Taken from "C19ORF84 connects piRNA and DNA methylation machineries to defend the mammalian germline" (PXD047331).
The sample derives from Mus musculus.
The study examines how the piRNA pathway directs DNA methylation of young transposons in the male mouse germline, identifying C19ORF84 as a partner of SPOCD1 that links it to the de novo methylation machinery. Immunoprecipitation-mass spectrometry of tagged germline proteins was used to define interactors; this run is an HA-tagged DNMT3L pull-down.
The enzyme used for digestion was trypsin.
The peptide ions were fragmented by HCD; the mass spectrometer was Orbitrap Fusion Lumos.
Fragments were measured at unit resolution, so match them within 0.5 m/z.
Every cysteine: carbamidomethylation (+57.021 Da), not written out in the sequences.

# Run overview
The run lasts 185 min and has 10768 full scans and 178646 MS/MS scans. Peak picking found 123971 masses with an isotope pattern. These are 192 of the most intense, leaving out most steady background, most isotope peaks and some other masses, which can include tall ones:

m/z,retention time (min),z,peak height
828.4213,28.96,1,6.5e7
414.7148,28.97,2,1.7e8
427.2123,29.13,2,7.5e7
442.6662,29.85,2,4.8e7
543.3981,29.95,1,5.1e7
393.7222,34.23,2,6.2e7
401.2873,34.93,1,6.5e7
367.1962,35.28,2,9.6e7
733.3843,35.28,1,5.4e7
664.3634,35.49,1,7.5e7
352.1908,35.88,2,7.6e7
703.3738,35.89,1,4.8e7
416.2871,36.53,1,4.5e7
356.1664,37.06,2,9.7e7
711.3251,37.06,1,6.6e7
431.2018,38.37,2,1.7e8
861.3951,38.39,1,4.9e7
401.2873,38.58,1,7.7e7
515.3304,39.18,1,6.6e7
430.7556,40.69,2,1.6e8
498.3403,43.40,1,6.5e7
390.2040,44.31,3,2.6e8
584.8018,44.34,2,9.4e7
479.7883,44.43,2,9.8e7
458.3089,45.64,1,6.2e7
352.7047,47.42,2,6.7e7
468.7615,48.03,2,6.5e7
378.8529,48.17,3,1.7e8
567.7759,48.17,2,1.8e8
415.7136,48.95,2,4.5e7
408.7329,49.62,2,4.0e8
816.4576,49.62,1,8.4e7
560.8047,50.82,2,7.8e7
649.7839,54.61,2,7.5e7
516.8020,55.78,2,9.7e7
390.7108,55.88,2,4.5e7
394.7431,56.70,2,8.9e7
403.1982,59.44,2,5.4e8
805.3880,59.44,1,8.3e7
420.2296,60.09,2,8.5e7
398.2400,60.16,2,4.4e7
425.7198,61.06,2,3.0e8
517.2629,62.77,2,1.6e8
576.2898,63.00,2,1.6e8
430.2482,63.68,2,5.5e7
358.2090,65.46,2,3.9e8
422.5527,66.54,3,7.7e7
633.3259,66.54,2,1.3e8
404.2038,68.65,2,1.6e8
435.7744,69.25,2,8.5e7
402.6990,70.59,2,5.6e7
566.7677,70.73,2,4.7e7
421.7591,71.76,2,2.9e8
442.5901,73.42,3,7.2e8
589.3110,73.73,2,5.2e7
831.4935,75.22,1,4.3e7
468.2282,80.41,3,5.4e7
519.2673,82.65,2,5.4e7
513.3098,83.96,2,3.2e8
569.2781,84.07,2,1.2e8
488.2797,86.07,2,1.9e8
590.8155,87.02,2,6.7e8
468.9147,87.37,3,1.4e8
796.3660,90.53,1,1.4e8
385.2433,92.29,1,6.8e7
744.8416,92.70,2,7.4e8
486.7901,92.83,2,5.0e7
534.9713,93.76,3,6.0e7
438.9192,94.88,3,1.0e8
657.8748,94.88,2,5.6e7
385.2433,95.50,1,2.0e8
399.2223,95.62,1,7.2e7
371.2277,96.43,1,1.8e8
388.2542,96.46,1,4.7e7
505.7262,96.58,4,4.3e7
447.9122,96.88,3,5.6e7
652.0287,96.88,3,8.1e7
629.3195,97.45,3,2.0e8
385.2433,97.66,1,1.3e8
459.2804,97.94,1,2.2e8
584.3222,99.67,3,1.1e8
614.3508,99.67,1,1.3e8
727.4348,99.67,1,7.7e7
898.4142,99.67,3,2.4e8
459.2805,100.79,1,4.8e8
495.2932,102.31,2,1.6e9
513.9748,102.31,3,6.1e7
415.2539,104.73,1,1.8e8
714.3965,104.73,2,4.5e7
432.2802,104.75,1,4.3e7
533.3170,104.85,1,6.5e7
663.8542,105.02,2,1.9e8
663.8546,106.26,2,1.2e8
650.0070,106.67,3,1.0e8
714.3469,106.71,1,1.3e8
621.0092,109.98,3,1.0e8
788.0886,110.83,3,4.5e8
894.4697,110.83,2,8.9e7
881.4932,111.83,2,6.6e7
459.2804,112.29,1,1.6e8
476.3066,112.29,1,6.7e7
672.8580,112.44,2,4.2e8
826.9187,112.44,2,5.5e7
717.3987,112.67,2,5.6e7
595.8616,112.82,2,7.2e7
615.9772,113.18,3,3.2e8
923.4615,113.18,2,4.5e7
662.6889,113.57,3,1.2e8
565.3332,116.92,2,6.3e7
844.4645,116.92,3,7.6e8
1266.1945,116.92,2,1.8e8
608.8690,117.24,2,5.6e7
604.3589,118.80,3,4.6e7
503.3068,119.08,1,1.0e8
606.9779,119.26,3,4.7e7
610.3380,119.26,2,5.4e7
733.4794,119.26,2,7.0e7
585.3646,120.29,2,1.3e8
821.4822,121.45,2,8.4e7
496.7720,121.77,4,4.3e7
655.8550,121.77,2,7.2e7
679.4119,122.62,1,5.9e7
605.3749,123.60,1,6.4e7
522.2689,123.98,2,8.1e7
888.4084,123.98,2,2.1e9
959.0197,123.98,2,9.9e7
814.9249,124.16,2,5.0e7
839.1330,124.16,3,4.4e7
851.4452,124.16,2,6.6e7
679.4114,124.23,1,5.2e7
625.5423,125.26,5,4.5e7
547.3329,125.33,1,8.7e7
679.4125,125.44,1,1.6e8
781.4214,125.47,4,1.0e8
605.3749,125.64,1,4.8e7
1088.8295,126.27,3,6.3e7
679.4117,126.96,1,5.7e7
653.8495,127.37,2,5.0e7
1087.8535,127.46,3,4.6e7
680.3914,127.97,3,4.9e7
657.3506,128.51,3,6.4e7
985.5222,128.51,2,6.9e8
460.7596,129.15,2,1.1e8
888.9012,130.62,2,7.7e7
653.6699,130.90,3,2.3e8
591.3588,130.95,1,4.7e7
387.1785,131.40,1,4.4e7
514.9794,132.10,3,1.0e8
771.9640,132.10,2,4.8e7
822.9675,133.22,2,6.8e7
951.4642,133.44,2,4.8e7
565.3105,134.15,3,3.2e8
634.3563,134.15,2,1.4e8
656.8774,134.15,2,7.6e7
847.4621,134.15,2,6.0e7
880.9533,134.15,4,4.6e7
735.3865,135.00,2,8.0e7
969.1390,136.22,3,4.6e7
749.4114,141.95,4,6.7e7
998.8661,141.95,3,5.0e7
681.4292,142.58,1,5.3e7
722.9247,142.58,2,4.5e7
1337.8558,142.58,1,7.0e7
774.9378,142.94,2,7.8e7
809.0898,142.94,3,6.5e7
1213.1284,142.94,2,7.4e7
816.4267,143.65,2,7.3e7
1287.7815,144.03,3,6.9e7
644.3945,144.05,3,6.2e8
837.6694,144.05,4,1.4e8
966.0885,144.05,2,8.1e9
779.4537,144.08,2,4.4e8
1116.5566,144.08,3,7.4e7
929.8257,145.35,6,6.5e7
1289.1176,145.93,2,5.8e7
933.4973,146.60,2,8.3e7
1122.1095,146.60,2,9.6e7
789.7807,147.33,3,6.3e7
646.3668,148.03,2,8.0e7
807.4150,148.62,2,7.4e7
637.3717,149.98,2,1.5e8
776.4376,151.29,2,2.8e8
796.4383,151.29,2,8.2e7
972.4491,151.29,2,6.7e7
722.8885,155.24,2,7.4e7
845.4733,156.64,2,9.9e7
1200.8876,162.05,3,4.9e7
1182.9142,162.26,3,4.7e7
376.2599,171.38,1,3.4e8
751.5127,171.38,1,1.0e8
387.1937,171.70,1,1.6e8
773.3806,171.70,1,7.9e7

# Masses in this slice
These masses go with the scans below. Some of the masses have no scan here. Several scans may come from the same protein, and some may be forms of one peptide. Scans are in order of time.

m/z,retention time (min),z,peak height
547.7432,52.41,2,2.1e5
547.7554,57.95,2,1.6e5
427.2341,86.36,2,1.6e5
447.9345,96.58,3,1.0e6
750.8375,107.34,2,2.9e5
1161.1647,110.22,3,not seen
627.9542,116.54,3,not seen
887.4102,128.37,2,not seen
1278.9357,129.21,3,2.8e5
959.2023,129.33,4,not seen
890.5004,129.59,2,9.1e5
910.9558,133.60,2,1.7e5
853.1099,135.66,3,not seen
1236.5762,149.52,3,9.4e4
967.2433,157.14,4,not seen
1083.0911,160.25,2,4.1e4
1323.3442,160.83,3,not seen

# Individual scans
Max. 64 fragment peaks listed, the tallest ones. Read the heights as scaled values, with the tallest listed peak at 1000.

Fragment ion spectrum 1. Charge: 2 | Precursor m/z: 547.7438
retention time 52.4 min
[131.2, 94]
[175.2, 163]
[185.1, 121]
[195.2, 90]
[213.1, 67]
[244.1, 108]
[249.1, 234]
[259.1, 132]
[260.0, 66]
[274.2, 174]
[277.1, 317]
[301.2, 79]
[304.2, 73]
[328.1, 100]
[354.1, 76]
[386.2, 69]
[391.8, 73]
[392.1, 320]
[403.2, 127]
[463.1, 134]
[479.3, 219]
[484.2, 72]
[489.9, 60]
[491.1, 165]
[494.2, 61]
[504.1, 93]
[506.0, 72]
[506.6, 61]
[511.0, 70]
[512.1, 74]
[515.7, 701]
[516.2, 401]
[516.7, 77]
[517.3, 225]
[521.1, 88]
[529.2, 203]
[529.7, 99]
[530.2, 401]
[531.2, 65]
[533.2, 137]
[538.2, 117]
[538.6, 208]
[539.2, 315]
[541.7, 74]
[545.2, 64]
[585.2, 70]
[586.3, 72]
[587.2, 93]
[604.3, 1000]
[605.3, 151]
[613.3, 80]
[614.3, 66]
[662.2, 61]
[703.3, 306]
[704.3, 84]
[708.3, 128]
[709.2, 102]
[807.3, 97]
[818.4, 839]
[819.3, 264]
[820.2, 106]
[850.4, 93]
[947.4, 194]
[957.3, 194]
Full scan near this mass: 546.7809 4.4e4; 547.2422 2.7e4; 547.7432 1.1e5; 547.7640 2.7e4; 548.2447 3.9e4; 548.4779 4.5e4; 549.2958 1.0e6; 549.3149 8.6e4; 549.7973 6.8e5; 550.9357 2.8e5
Peptide candidates:
- M(ox)EDVSNEVR, probability 99%
From: Versican core protein (Vcan, E9PYH0)
Peak identities: 175.2 [y(1)+], 249.1 [a(2)+], 259.1 [b(2)-H2O+], 274.2 [y(2)+], 277.1 [b(2)+], 386.2 [y(3)-NH3+], 392.1 [b(3)+], 403.2 [y(3)+], 491.1 [b(4)+], 517.3 [y(4)+], 539.2 [precursor-H2O++], 586.3 [y(5)-H2O+], 587.2 [y(5)-NH3+], 604.3 [y(5)+], 605.3 [y(5)+ 13C], 703.3 [y(6)+], 704.3 [y(6)+ 13C], 818.4 [y(7)+], 819.3 [y(7)+ 13C], 947.4 [y(8)+]

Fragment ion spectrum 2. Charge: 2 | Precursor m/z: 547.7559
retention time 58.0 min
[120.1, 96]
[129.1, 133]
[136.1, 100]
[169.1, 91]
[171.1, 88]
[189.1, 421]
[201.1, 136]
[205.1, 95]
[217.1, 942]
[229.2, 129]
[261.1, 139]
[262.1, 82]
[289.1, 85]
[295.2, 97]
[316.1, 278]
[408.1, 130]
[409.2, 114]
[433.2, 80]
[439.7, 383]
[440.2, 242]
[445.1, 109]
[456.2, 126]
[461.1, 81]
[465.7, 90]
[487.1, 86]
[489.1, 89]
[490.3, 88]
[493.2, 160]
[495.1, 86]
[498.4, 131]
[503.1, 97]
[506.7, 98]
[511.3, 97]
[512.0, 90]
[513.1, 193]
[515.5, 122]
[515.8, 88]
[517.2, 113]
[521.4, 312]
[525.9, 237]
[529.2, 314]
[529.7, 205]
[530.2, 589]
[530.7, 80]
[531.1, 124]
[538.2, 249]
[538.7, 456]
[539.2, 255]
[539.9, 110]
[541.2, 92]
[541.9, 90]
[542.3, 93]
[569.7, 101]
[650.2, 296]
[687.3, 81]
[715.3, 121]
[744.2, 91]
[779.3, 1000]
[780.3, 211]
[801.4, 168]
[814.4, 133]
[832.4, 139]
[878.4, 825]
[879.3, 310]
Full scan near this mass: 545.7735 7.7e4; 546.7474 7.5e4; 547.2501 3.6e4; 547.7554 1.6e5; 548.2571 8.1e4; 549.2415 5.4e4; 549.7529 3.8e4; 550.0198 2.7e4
Peptide candidates:
- SEVEELM(ox)NK, probability 99%
From: Rho GTPase-activating protein 10 (Arhgap10, Q6Y5D8)
Peak identities: 129.1 [y(1)-H2O+], 189.1 [a(2)+], 217.1 [b(2)+], 261.1 [y(2)+], 316.1 [b(3)+], 408.1 [y(3)+], 439.7 [y(7)++], 445.1 [b(4)+], 521.4 [y(4)+], 538.7 [precursor-H2O++], 650.2 [y(5)+], 687.3 [b(6)+], 779.3 [y(6)+], 780.3 [y(6)+ 13C], 878.4 [y(7)+], 879.3 [y(7)+ 13C]

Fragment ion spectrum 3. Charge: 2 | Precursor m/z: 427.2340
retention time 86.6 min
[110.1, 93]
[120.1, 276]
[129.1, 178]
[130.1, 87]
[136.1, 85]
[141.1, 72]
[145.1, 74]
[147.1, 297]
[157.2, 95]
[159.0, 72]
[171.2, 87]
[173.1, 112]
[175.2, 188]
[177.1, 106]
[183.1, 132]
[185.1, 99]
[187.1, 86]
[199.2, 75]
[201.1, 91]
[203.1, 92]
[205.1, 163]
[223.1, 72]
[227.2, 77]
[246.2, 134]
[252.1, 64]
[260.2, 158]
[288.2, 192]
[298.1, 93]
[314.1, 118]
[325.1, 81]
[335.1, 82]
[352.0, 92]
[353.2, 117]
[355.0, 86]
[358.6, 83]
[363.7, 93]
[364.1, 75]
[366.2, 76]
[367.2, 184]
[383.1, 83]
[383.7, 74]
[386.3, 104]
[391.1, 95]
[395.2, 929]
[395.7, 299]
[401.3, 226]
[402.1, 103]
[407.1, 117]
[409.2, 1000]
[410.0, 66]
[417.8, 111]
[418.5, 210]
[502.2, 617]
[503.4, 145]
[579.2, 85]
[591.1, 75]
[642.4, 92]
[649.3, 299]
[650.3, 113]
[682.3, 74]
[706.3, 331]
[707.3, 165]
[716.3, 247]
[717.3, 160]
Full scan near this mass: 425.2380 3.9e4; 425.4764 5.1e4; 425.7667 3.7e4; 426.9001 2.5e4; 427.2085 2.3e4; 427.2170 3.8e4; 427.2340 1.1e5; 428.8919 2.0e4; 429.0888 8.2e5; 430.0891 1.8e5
Peptide candidates:
- M(ox)GFTILR, probability 99%
From: Rho GTPase-activating protein 10 (Arhgap10, Q6Y5D8)
Peak identities: 120.1 [Imm-F], 175.2 [y(1)+], 177.1 [a(2)+], 187.1 [b(2)-H2O+], 205.1 [b(2)+], 288.2 [y(2)+], 352.0 [b(3)+], 401.3 [y(3)+], 502.2 [y(4)+], 503.4 [y(4)+ 13C], 649.3 [y(5)+], 650.3 [y(5)+ 13C], 706.3 [y(6)+], 707.3 [y(6)+ 13C]

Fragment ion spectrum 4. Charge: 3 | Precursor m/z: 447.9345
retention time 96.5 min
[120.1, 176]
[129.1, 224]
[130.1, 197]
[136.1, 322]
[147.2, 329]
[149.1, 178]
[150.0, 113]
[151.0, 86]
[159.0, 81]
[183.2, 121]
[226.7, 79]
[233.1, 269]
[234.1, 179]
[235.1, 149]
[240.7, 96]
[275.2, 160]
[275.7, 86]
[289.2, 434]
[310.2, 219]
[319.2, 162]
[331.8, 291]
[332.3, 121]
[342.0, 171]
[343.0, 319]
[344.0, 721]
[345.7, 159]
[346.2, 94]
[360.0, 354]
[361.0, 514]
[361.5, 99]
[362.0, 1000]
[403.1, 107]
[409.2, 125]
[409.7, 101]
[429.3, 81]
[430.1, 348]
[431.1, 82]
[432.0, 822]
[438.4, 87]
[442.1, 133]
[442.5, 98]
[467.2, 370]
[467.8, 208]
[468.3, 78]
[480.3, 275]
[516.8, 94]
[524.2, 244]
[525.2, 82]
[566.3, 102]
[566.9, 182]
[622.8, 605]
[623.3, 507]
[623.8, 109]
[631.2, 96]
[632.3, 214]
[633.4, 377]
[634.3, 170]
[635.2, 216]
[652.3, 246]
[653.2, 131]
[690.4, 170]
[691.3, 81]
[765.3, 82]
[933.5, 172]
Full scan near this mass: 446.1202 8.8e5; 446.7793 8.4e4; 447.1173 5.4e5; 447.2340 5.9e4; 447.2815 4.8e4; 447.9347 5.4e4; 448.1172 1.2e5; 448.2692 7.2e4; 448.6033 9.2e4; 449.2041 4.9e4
Peptide candidates:
- LPIEAKLPWFK, probability 80%
- other, probability 20%
From: ADAMTS-like protein 1 (Adamtsl1, Q8BLI0), if the peptide is right
Peak identities: 120.1 [Imm-F], 129.1 [y(1)-H2O+], 147.2 [y(1)+], 159.0 [Imm-W], 183.2 [a(2)+], 240.7 [y(3)++], 289.2 [y(4)++], 345.7 [y(5)++], 409.7 [y(6)++], 432.0 [b(8)++], 442.1 [precursor-H2O+++], 480.3 [y(3)+], 524.2 [b(5)+], 525.2 [b(5)+ 13C], 566.3 [y(9)++], 652.3 [b(6)+], 653.2 [b(6)+ 13C], 690.4 [y(5)+], 691.3 [y(5)+ 13C], 765.3 [b(7)+]

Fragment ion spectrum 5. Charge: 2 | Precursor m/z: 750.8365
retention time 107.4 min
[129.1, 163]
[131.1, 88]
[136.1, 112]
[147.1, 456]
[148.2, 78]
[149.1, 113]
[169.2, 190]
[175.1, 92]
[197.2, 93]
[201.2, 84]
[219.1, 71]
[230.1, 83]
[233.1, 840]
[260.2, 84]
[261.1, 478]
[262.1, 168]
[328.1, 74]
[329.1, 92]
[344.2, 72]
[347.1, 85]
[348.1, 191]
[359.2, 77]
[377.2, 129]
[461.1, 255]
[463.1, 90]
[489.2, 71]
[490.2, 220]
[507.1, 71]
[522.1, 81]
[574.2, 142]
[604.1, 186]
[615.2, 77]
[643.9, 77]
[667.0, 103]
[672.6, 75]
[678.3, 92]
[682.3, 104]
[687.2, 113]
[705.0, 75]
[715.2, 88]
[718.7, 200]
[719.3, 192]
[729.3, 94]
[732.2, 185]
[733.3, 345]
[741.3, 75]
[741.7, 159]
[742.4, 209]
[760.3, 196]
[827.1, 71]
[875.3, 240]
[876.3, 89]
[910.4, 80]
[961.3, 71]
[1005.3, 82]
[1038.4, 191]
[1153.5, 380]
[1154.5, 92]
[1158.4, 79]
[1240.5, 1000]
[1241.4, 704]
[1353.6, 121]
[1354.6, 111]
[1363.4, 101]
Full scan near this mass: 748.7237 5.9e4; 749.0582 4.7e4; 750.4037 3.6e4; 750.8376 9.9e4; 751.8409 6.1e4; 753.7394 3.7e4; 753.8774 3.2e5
Peptide candidates:
- M(ox)LSDYDWINAEK, probability 99%
From: Structural maintenance of chromosomes protein 2 (Smc2, Q8CG48)
Peak identities: 129.1 [y(1)-H2O+], 136.1 [Imm-Y], 147.1 [y(1)+], 233.1 [a(2)+], 261.1 [b(2)+], 329.1 [y(3)-H2O+], 347.1 [y(3)+], 348.1 [b(3)+], 461.1 [y(4)+], 463.1 [b(4)+], 574.2 [y(5)+], 741.3 [b(6)+], 741.7 [precursor-H2O++], 760.3 [y(6)+], 875.3 [y(7)+], 876.3 [y(7)+ 13C], 1038.4 [y(8)+], 1153.5 [y(9)+], 1240.5 [y(10)+], 1241.4 [y(10)+ 13C], 1353.6 [y(11)+]

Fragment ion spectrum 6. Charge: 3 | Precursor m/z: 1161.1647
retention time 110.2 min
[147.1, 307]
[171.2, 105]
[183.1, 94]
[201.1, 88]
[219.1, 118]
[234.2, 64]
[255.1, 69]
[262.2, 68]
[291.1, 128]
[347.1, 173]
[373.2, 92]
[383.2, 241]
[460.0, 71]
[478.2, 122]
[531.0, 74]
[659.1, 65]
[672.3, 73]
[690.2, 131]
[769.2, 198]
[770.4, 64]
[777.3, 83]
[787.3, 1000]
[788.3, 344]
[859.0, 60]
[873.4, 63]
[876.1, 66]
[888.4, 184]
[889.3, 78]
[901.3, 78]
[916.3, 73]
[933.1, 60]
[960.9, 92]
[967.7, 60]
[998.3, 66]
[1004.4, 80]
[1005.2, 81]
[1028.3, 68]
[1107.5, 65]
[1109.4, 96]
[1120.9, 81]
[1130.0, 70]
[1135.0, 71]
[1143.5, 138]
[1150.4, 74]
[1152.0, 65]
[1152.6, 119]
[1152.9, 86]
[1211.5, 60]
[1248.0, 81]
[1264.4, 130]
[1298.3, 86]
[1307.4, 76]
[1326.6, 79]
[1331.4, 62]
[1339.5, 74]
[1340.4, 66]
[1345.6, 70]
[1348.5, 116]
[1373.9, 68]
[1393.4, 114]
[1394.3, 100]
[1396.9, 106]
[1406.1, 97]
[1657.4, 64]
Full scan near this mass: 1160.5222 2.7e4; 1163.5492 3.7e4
Peptide candidates:
- AVSDWIDEQEKGNSELSEAENM(ox)DTPPDDESK, probability 99%
From: Interleukin enhancer-binding factor 3 (Ilf3, Q9Z1X4)
Peak identities: 147.1 [y(1)+], 234.2 [y(2)+], 373.2 [b(4)+], 478.2 [y(4)+], 672.3 [b(6)+], 690.2 [y(6)+], 769.2 [b(7)-H2O+ or y(7)-H2O+], 787.3 [y(7)+ or b(7)+], 888.4 [y(8)+], 889.3 [y(8)+ 13C], 901.3 [b(16)++], 916.3 [b(8)+], 1005.2 [y(18)++], 1109.4 [b(20)++], 1150.4 [y(10)+], 1264.4 [y(11)+], 1348.5 [y(24)++ or b(24)++], 1393.4 [y(12)+], 1394.3 [y(12)+ 13C], 1406.1 [y(25)++]

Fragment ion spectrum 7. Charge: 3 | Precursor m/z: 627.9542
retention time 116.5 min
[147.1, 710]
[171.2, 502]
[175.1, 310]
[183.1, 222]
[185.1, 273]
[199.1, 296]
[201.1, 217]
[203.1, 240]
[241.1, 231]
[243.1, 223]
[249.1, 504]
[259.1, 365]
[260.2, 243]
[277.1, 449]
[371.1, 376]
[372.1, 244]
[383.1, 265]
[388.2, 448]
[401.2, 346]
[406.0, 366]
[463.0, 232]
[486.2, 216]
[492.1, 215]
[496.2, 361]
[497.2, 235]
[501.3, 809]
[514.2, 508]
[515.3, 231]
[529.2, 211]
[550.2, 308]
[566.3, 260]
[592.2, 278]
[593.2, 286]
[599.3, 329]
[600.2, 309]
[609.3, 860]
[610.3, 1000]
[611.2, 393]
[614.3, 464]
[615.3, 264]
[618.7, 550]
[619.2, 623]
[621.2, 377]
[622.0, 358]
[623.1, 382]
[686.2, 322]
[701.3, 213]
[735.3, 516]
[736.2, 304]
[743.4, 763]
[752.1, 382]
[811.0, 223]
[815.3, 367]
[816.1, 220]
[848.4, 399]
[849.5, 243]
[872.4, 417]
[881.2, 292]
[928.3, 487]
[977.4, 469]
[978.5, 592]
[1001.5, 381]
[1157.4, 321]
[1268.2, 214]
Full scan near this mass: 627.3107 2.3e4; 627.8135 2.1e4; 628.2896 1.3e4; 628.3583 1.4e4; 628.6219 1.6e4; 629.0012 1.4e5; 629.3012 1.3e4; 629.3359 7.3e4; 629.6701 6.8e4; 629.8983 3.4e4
Peptide candidates:
- VDM(ox)TCEEEEELLQLK, probability 99%
From: Peptidyl-prolyl cis-trans isomerase FKBP8 (Fkbp8, O35465)
Peak identities: 147.1 [y(1)+], 243.1 [y(2)-NH3+], 260.2 [y(2)+], 388.2 [y(3)+], 463.0 [b(4)+], 501.3 [y(4)+], 566.3 [y(9)++], 614.3 [y(5)+], 623.1 [b(5)+], 701.3 [y(11)-H2O++], 743.4 [y(6)+], 752.1 [b(6)+], 872.4 [y(7)+], 881.2 [b(7)+], 1001.5 [y(8)+], 1268.2 [b(10)+]

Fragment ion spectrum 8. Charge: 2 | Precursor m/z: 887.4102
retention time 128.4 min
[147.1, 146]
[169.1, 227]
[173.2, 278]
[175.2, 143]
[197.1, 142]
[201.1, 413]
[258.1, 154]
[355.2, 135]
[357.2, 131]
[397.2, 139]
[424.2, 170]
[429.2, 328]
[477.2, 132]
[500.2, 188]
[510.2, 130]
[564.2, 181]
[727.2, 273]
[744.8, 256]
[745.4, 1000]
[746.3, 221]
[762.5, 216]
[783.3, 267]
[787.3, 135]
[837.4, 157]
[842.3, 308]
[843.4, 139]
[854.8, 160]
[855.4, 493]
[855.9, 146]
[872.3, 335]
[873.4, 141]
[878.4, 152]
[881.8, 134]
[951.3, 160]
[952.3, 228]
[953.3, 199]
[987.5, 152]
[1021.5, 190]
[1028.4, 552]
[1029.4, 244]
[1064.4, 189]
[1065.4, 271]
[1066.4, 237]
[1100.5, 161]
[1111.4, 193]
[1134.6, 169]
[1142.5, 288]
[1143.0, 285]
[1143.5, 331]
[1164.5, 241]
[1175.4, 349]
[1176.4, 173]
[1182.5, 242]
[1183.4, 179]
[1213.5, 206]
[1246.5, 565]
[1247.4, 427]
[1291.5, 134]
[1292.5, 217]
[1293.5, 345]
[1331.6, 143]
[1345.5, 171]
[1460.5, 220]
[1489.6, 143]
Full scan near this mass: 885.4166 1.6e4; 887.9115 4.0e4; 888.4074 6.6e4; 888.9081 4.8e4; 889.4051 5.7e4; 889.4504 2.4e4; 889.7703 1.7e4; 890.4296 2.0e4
Peptide candidates:
- SLLDVAM(ox)WDYSSNTR, probability 99%
From: Protein maelstrom homolog (Mael, Q8BVN9)
Peak identities: 173.2 [a(2)+], 175.2 [y(1)+], 201.1 [b(2)+], 258.1 [y(2)-H2O+], 429.2 [b(4)+], 477.2 [y(4)+], 500.2 [a(5)+], 510.2 [b(5)-H2O+], 564.2 [y(5)+], 727.2 [y(6)+], 787.3 [y(13)++], 842.3 [y(7)+], 843.4 [y(7)+ 13C], 878.4 [precursor-H2O++], 1028.4 [y(8)+], 1175.4 [y(9)+], 1176.4 [y(9)+ 13C], 1182.5 [a(10)+], 1246.5 [y(10)+], 1247.4 [y(10)+ 13C], 1345.5 [y(11)+], 1460.5 [y(12)+]

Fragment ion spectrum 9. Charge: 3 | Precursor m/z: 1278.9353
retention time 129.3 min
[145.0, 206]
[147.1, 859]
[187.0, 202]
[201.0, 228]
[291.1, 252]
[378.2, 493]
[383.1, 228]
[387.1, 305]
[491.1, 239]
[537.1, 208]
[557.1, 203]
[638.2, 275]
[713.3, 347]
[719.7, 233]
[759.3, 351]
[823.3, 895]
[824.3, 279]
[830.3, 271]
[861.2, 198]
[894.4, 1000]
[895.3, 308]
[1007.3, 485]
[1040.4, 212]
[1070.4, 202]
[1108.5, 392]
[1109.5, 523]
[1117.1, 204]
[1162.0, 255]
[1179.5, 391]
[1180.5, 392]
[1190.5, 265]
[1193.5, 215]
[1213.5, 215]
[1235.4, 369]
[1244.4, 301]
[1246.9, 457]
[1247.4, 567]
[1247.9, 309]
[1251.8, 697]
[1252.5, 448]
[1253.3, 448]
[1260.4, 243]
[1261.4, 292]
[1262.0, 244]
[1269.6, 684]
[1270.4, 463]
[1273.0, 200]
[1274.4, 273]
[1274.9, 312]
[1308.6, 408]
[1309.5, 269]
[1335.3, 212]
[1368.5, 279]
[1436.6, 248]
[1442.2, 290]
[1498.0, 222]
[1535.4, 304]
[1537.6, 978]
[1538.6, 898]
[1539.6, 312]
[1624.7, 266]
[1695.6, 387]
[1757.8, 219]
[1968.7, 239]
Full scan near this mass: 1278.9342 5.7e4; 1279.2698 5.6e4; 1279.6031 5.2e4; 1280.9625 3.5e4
Peptide candidates:
- DAEALAAAQQHFNAVSAGLSSNEDGAEATLAGQM(ox)IACK via the M+1 peak, probability 90%
- DAEALAAAQQHFNAVSAGLSSN(deam)EDGAEATLAGQM(ox)IACK, probability 5%
From: Structural maintenance of chromosomes protein 2 (Smc2, Q8CG48)
Peak identities for the leading candidate: 147.1 [y(1)+], 187.0 [b(2)+], 378.2 [y(3)+], 387.1 [b(4)+], 491.1 [y(4)+], 638.2 [y(5)+], 713.3 [b(8)+], 719.7 [b(14)++], 823.3 [y(7)+], 824.3 [y(7)+ 13C], 894.4 [y(8)+], 895.3 [y(8)+ 13C], 1007.3 [y(9)+], 1070.4 [y(21)++], 1108.5 [y(10)+], 1179.5 [y(11)+], 1190.5 [b(24)-H2O++], 1253.3 [b(12)+], 1308.6 [y(12)+], 1309.5 [y(12)+ 13C], 1436.6 [y(14)+], 1537.6 [b(15)+], 1538.6 [b(15)+ 13C], 1624.7 [b(16)+], 1695.6 [b(17)+], 1968.7 [y(19)+]

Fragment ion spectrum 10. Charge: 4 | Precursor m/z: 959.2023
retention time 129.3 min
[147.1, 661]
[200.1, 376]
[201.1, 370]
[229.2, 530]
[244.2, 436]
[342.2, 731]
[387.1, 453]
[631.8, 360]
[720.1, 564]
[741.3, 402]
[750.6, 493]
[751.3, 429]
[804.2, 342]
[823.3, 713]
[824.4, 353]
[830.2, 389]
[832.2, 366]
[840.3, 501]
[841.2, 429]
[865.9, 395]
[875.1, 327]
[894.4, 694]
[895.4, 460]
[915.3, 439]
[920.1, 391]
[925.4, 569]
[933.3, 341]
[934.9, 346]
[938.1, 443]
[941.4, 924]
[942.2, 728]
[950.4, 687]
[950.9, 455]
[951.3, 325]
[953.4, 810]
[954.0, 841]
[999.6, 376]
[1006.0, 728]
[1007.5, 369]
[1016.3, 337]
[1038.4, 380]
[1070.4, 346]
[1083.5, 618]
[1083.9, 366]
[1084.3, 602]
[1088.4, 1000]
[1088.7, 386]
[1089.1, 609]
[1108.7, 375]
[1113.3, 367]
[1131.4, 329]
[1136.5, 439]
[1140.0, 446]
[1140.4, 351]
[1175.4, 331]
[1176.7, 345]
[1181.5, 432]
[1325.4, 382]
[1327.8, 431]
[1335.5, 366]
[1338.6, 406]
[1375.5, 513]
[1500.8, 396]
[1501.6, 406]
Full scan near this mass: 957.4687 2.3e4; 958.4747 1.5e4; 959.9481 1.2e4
Peptide candidates:
- DAEALAAAQQHFNAVSAGLSSNEDGAEATLAGQM(ox)IACK, probability 85%
- other, probability 15%
From: Structural maintenance of chromosomes protein 2 (Smc2, Q8CG48)
Peak identities: 147.1 [y(1)+], 387.1 [b(4)+], 720.1 [b(14)++], 823.3 [y(7)+], 824.4 [y(7)+ 13C], 894.4 [y(8)+], 895.4 [y(8)+ 13C], 933.3 [b(19)++], 1007.5 [y(9)+], 1070.4 [y(21)++], 1088.7 [y(32)+++], 1108.7 [y(10)+]

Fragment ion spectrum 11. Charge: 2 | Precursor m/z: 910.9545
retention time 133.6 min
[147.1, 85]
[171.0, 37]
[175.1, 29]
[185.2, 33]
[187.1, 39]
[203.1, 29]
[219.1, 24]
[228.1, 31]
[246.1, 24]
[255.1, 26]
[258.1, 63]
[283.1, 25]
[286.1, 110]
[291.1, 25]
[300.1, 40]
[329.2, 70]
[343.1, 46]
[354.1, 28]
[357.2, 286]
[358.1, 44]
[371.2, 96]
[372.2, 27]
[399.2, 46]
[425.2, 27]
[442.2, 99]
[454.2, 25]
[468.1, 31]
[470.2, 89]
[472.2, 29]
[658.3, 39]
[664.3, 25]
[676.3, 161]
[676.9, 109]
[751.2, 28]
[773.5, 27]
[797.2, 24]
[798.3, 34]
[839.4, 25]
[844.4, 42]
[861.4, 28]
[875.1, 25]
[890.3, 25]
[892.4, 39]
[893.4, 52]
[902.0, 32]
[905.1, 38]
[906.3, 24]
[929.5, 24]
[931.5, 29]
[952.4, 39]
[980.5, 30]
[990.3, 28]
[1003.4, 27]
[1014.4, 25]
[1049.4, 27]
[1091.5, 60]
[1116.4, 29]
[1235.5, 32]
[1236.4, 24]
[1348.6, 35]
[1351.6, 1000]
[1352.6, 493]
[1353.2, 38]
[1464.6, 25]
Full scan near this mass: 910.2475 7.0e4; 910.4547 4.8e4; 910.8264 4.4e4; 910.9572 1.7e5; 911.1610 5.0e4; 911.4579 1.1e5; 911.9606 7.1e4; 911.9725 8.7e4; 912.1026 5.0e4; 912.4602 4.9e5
Peptide candidates:
- VADAIPYCSADWALLR, probability 99%
From: Protein maelstrom homolog (Mael, Q8BVN9)
Peak identities: 171.0 [b(2)+], 175.1 [y(1)+], 258.1 [a(3)+], 286.1 [b(3)+], 329.2 [a(4)+], 357.2 [b(4)+], 358.1 [b(4)+ 13C], 442.2 [a(5)+], 454.2 [y(4)-H2O+], 470.2 [b(5)+], 472.2 [y(4)+], 658.3 [y(5)+], 676.3 [y(11)++], 773.5 [y(6)+], 844.4 [y(7)+], 861.4 [y(15)++], 890.3 [b(8)+], 902.0 [precursor-H2O++], 931.5 [y(8)+], 1091.5 [y(9)+], 1351.6 [y(11)+], 1352.6 [y(11)+ 13C], 1464.6 [y(12)+]

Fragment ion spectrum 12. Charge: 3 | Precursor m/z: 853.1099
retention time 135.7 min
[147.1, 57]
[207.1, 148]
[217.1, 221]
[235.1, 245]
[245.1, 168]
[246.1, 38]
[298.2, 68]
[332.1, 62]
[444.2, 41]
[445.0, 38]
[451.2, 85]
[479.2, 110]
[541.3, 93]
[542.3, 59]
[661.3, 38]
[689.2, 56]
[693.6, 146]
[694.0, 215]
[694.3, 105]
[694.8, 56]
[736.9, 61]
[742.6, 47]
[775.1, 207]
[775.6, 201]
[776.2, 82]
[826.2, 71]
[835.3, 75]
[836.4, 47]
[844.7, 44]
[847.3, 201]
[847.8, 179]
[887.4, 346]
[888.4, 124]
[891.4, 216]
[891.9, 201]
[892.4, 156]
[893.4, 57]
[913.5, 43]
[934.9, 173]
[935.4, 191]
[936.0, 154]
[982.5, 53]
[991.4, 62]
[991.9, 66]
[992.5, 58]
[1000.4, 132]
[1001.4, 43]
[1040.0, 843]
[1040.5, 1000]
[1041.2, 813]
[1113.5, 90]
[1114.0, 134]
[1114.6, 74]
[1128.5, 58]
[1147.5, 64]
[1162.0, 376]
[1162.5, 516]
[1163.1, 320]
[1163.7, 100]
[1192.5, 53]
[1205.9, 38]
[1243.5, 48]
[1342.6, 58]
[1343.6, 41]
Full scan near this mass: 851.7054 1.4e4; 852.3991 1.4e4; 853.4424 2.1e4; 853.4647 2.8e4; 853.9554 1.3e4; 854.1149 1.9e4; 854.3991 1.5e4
Peptide candidates:
- M(ox)SPFPLSPAASIVDKLPECVINR, probability 99%
From: Rho GTPase-activating protein 10 (Arhgap10, Q6Y5D8)
Peak identities: 207.1 [a(2)+], 217.1 [b(2)-H2O+], 235.1 [b(2)+], 332.1 [b(3)+], 444.2 [y(7)++], 451.2 [a(4)+], 479.2 [b(4)+], 689.2 [b(6)+], 694.0 [y(19)+++], 775.1 [y(21)+++], 847.3 [precursor-H2O+++], 887.4 [y(7)+], 888.4 [y(7)+ 13C], 891.4 [y(16)++], 935.4 [y(17)++], 991.4 [y(18)++], 1000.4 [y(8)+], 1001.4 [y(8)+ 13C], 1040.5 [y(19)++], 1114.0 [y(20)++], 1128.5 [y(9)+], 1162.5 [y(21)++], 1205.9 [y(22)++], 1243.5 [y(10)+], 1342.6 [y(11)+], 1343.6 [y(11)+ 13C]

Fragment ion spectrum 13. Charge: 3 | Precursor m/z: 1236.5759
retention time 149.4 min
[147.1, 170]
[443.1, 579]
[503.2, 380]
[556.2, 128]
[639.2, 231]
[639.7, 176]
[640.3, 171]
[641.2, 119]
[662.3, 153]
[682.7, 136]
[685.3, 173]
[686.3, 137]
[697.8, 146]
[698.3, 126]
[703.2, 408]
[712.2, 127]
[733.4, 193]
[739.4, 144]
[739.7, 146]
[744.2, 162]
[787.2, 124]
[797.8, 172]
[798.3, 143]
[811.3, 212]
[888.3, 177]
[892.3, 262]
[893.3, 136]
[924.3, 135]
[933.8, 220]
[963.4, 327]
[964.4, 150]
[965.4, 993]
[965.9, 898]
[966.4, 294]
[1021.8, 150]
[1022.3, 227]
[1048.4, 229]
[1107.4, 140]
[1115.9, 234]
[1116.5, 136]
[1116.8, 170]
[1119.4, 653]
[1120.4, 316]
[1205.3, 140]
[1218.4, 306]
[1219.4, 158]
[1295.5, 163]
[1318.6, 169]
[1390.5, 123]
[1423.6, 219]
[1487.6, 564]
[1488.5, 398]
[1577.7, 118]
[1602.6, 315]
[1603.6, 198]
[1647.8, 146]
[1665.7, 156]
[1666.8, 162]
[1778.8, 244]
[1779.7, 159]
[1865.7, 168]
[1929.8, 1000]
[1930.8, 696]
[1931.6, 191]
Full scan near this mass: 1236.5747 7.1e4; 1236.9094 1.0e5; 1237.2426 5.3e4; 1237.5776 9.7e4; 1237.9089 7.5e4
Peptide candidates:
- SLPYNQPGTCYTLVALPTEDPTAVACTFSCVM(ox)K, probability 90%
From: Coatomer subunit gamma-1 (Copg1, Q9QZE5)
Peak identities: 147.1 [y(1)+], 443.1 [b(4)-H2O+], 685.3 [b(6)-H2O+], 703.2 [b(6)+], 744.2 [y(13)++], 787.2 [y(6)+], 797.8 [b(14)++], 888.3 [y(7)+], 965.4 [y(17)++], 1022.3 [y(18)++], 1048.4 [y(8)+], 1107.4 [y(20)++], 1119.4 [y(9)+], 1120.4 [y(9)+ 13C], 1218.4 [y(10)+], 1219.4 [y(10)+ 13C], 1295.5 [y(23)++ or b(24)++], 1390.5 [y(12)+], 1487.6 [y(13)+], 1488.5 [y(13)+ 13C], 1577.7 [b(14)-NH3+], 1602.6 [y(14)+], 1603.6 [y(14)+ 13C], 1647.8 [b(15)-H2O+], 1665.7 [b(15)+], 1666.8 [b(15)+ 13C], 1778.8 [b(16)+], 1779.7 [b(16)+ 13C], 1929.8 [y(17)+], 1930.8 [y(17)+ 13C]

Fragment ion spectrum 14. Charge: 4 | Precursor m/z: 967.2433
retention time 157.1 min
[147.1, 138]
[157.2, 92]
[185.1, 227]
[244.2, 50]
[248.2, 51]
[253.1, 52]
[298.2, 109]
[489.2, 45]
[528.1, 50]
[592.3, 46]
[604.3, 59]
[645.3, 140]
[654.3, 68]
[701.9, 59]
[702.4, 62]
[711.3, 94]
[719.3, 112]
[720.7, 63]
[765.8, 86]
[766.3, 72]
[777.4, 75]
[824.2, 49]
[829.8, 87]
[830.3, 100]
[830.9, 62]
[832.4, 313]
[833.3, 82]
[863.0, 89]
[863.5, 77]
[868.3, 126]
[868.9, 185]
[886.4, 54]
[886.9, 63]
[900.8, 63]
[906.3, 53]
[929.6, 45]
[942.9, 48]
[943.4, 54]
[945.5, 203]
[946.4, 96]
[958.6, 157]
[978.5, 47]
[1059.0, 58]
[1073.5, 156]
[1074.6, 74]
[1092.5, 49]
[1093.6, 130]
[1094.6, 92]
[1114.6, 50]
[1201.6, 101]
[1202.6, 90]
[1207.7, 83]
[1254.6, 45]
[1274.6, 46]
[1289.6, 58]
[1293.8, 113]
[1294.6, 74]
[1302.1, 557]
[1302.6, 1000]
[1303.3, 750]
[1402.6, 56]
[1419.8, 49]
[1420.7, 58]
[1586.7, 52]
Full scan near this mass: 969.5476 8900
Peptide candidates:
- M(ox)IHTPDADLDVTNILQADEPTTLATNTLDLNSVLGK, probability 50%
- VGAGSQTVETGSETEEEAIFESLIWAAKKDSIQAGVK, probability 5%
- other, probability 45%
From: Aminoacyl tRNA synthase complex-interacting multifunctional protein 2 (Aimp2, Q8R010), if the peptide is right
Peak identities for the leading candidate: 147.1 [y(1)+], 711.3 [b(6)+], 958.6 [y(9)+], 1274.6 [y(12)+], 1419.8 [y(27)-H2O++]

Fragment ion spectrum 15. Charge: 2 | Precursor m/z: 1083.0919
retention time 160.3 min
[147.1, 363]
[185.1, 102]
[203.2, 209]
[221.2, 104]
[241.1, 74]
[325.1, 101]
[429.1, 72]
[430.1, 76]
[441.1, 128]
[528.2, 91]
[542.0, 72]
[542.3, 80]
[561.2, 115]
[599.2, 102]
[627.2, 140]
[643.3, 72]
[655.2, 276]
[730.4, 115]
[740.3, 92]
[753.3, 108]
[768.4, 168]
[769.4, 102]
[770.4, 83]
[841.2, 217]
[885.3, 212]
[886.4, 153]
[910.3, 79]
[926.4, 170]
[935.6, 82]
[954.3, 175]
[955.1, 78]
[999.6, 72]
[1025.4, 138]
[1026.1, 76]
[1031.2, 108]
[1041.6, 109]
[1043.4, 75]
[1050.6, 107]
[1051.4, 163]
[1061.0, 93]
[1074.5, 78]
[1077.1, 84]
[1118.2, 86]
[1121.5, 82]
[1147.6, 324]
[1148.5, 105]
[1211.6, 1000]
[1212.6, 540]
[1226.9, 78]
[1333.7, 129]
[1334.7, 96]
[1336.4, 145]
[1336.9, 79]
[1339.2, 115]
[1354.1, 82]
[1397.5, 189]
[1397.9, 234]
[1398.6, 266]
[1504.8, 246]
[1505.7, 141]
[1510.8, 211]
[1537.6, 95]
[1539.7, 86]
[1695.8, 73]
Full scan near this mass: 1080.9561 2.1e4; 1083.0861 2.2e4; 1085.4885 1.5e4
Peptide candidates:
- LPSEDLLWPDIGVPIM(ox)VVR, probability 99%
From: Exostosin-like 3 (Extl3, Q9WVL6)
Peak identities: 542.3 [b(5)+], 627.2 [a(6)+], 655.2 [b(6)+], 730.4 [y(6)+], 740.3 [a(7)+], 768.4 [b(7)+], 769.4 [b(7)+ 13C], 926.4 [a(8)+], 954.3 [b(8)+], 999.6 [y(9)+], 1051.4 [b(9)+], 1211.6 [y(11)+], 1212.6 [y(11)+ 13C], 1336.4 [b(12)+], 1397.9 [y(12)+], 1510.8 [y(13)+]

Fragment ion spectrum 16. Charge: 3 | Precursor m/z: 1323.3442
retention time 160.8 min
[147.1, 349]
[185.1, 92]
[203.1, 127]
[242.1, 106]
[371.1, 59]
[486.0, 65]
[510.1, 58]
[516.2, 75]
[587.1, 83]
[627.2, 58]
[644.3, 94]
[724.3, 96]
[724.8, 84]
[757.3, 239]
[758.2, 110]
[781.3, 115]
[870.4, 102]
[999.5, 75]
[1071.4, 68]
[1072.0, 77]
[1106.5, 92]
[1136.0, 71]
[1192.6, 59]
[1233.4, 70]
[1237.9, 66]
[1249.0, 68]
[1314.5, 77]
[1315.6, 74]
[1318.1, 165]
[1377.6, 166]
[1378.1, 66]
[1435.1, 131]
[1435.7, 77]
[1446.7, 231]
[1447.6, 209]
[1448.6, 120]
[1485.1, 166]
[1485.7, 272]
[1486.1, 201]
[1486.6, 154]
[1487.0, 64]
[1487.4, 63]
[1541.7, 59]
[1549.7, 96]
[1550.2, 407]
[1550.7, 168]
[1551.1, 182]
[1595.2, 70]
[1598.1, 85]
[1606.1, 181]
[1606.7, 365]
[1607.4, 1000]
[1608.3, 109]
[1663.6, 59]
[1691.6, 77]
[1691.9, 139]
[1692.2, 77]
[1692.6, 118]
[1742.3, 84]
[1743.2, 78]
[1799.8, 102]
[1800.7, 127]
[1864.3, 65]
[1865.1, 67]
Peptide candidates:
- IQEDTGILETDQELLQEAGLVLLPDKPATQCISDSK, probability 90%
From: Inhibitor of nuclear factor kappa-B kinase subunit beta (Ikbkb, Q5D0E0)
Peak identities: 147.1 [y(1)+], 242.1 [b(2)+], 371.1 [b(3)+], 486.0 [b(4)+], 587.1 [b(5)+], 627.2 [b(6)-NH3+], 644.3 [b(6)+], 724.3 [y(13)++], 757.3 [b(7)+], 758.2 [b(7)+ 13C], 870.4 [b(8)+], 999.5 [b(9)+], 1106.5 [y(10)+], 1136.0 [y(21)++], 1249.0 [y(23)++], 1377.6 [y(25)++], 1435.1 [y(26)++], 1446.7 [y(13)+], 1447.6 [y(13)+ 13C], 1485.7 [y(27)++], 1541.7 [y(14)-H2O+], 1550.2 [y(28)++], 1606.7 [y(29)++], 1691.6 [y(31)++], 1742.3 [y(32)++], 1799.8 [y(33)++], 1864.3 [y(34)++]

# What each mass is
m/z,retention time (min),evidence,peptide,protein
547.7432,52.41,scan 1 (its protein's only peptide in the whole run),M(ox)EDVSNEVR,Vcan (rests on one peptide)
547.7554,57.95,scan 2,SEVEELM(ox)NK,Arhgap10
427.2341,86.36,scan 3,M(ox)GFTILR,Arhgap10
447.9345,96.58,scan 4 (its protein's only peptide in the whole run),LPIEAKLPWFK (uncertain),"Adamtsl1, if the peptide is right (rests on one peptide)"
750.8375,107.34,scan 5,M(ox)LSDYDWINAEK,Smc2
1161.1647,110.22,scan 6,AVSDWIDEQEKGNSELSEAENM(ox)DTPPDDESK,Ilf3
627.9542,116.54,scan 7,VDM(ox)TCEEEEELLQLK,Fkbp8
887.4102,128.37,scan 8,SLLDVAM(ox)WDYSSNTR,Mael
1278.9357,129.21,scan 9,DAEALAAAQQHFNAVSAGLSSNEDGAEATLAGQM(ox)IACK via the M+1 peak,Smc2
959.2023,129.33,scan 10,DAEALAAAQQHFNAVSAGLSSNEDGAEATLAGQM(ox)IACK,Smc2
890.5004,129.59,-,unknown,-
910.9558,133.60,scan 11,VADAIPYCSADWALLR,Mael
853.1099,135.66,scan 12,M(ox)SPFPLSPAASIVDKLPECVINR,Arhgap10
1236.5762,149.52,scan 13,SLPYNQPGTCYTLVALPTEDPTAVACTFSCVM(ox)K,Copg1
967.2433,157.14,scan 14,M(ox)IHTPDADLDVTNILQADEPTTLATNTLDLNSVLGK (only a guess),"Aimp2, if the peptide is right"
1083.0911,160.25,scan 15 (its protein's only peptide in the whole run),LPSEDLLWPDIGVPIM(ox)VVR,Extl3 (rests on one peptide)
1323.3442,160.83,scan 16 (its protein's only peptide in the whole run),IQEDTGILETDQELLQEAGLVLLPDKPATQCISDSK,Ikbkb (rests on one peptide)

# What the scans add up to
- Scans 2, 3 and 12: 3 peptides of Rho GTPase-activating protein 10 (Arhgap10, Q6Y5D8). These scans cover residues 244-252, 394-400 and 709-731 of its 786 residues.
- Scans 5, 9 and 10: 2 peptides of Structural maintenance of chromosomes protein 2 (Smc2, Q8CG48). These scans cover residues 369-406 and 934-945 of its 1191 residues.
- Scans 8 and 11: 2 peptides of Protein maelstrom homolog (Mael, Q8BVN9). These scans cover residues 32-47 and 268-282 of its 434 residues.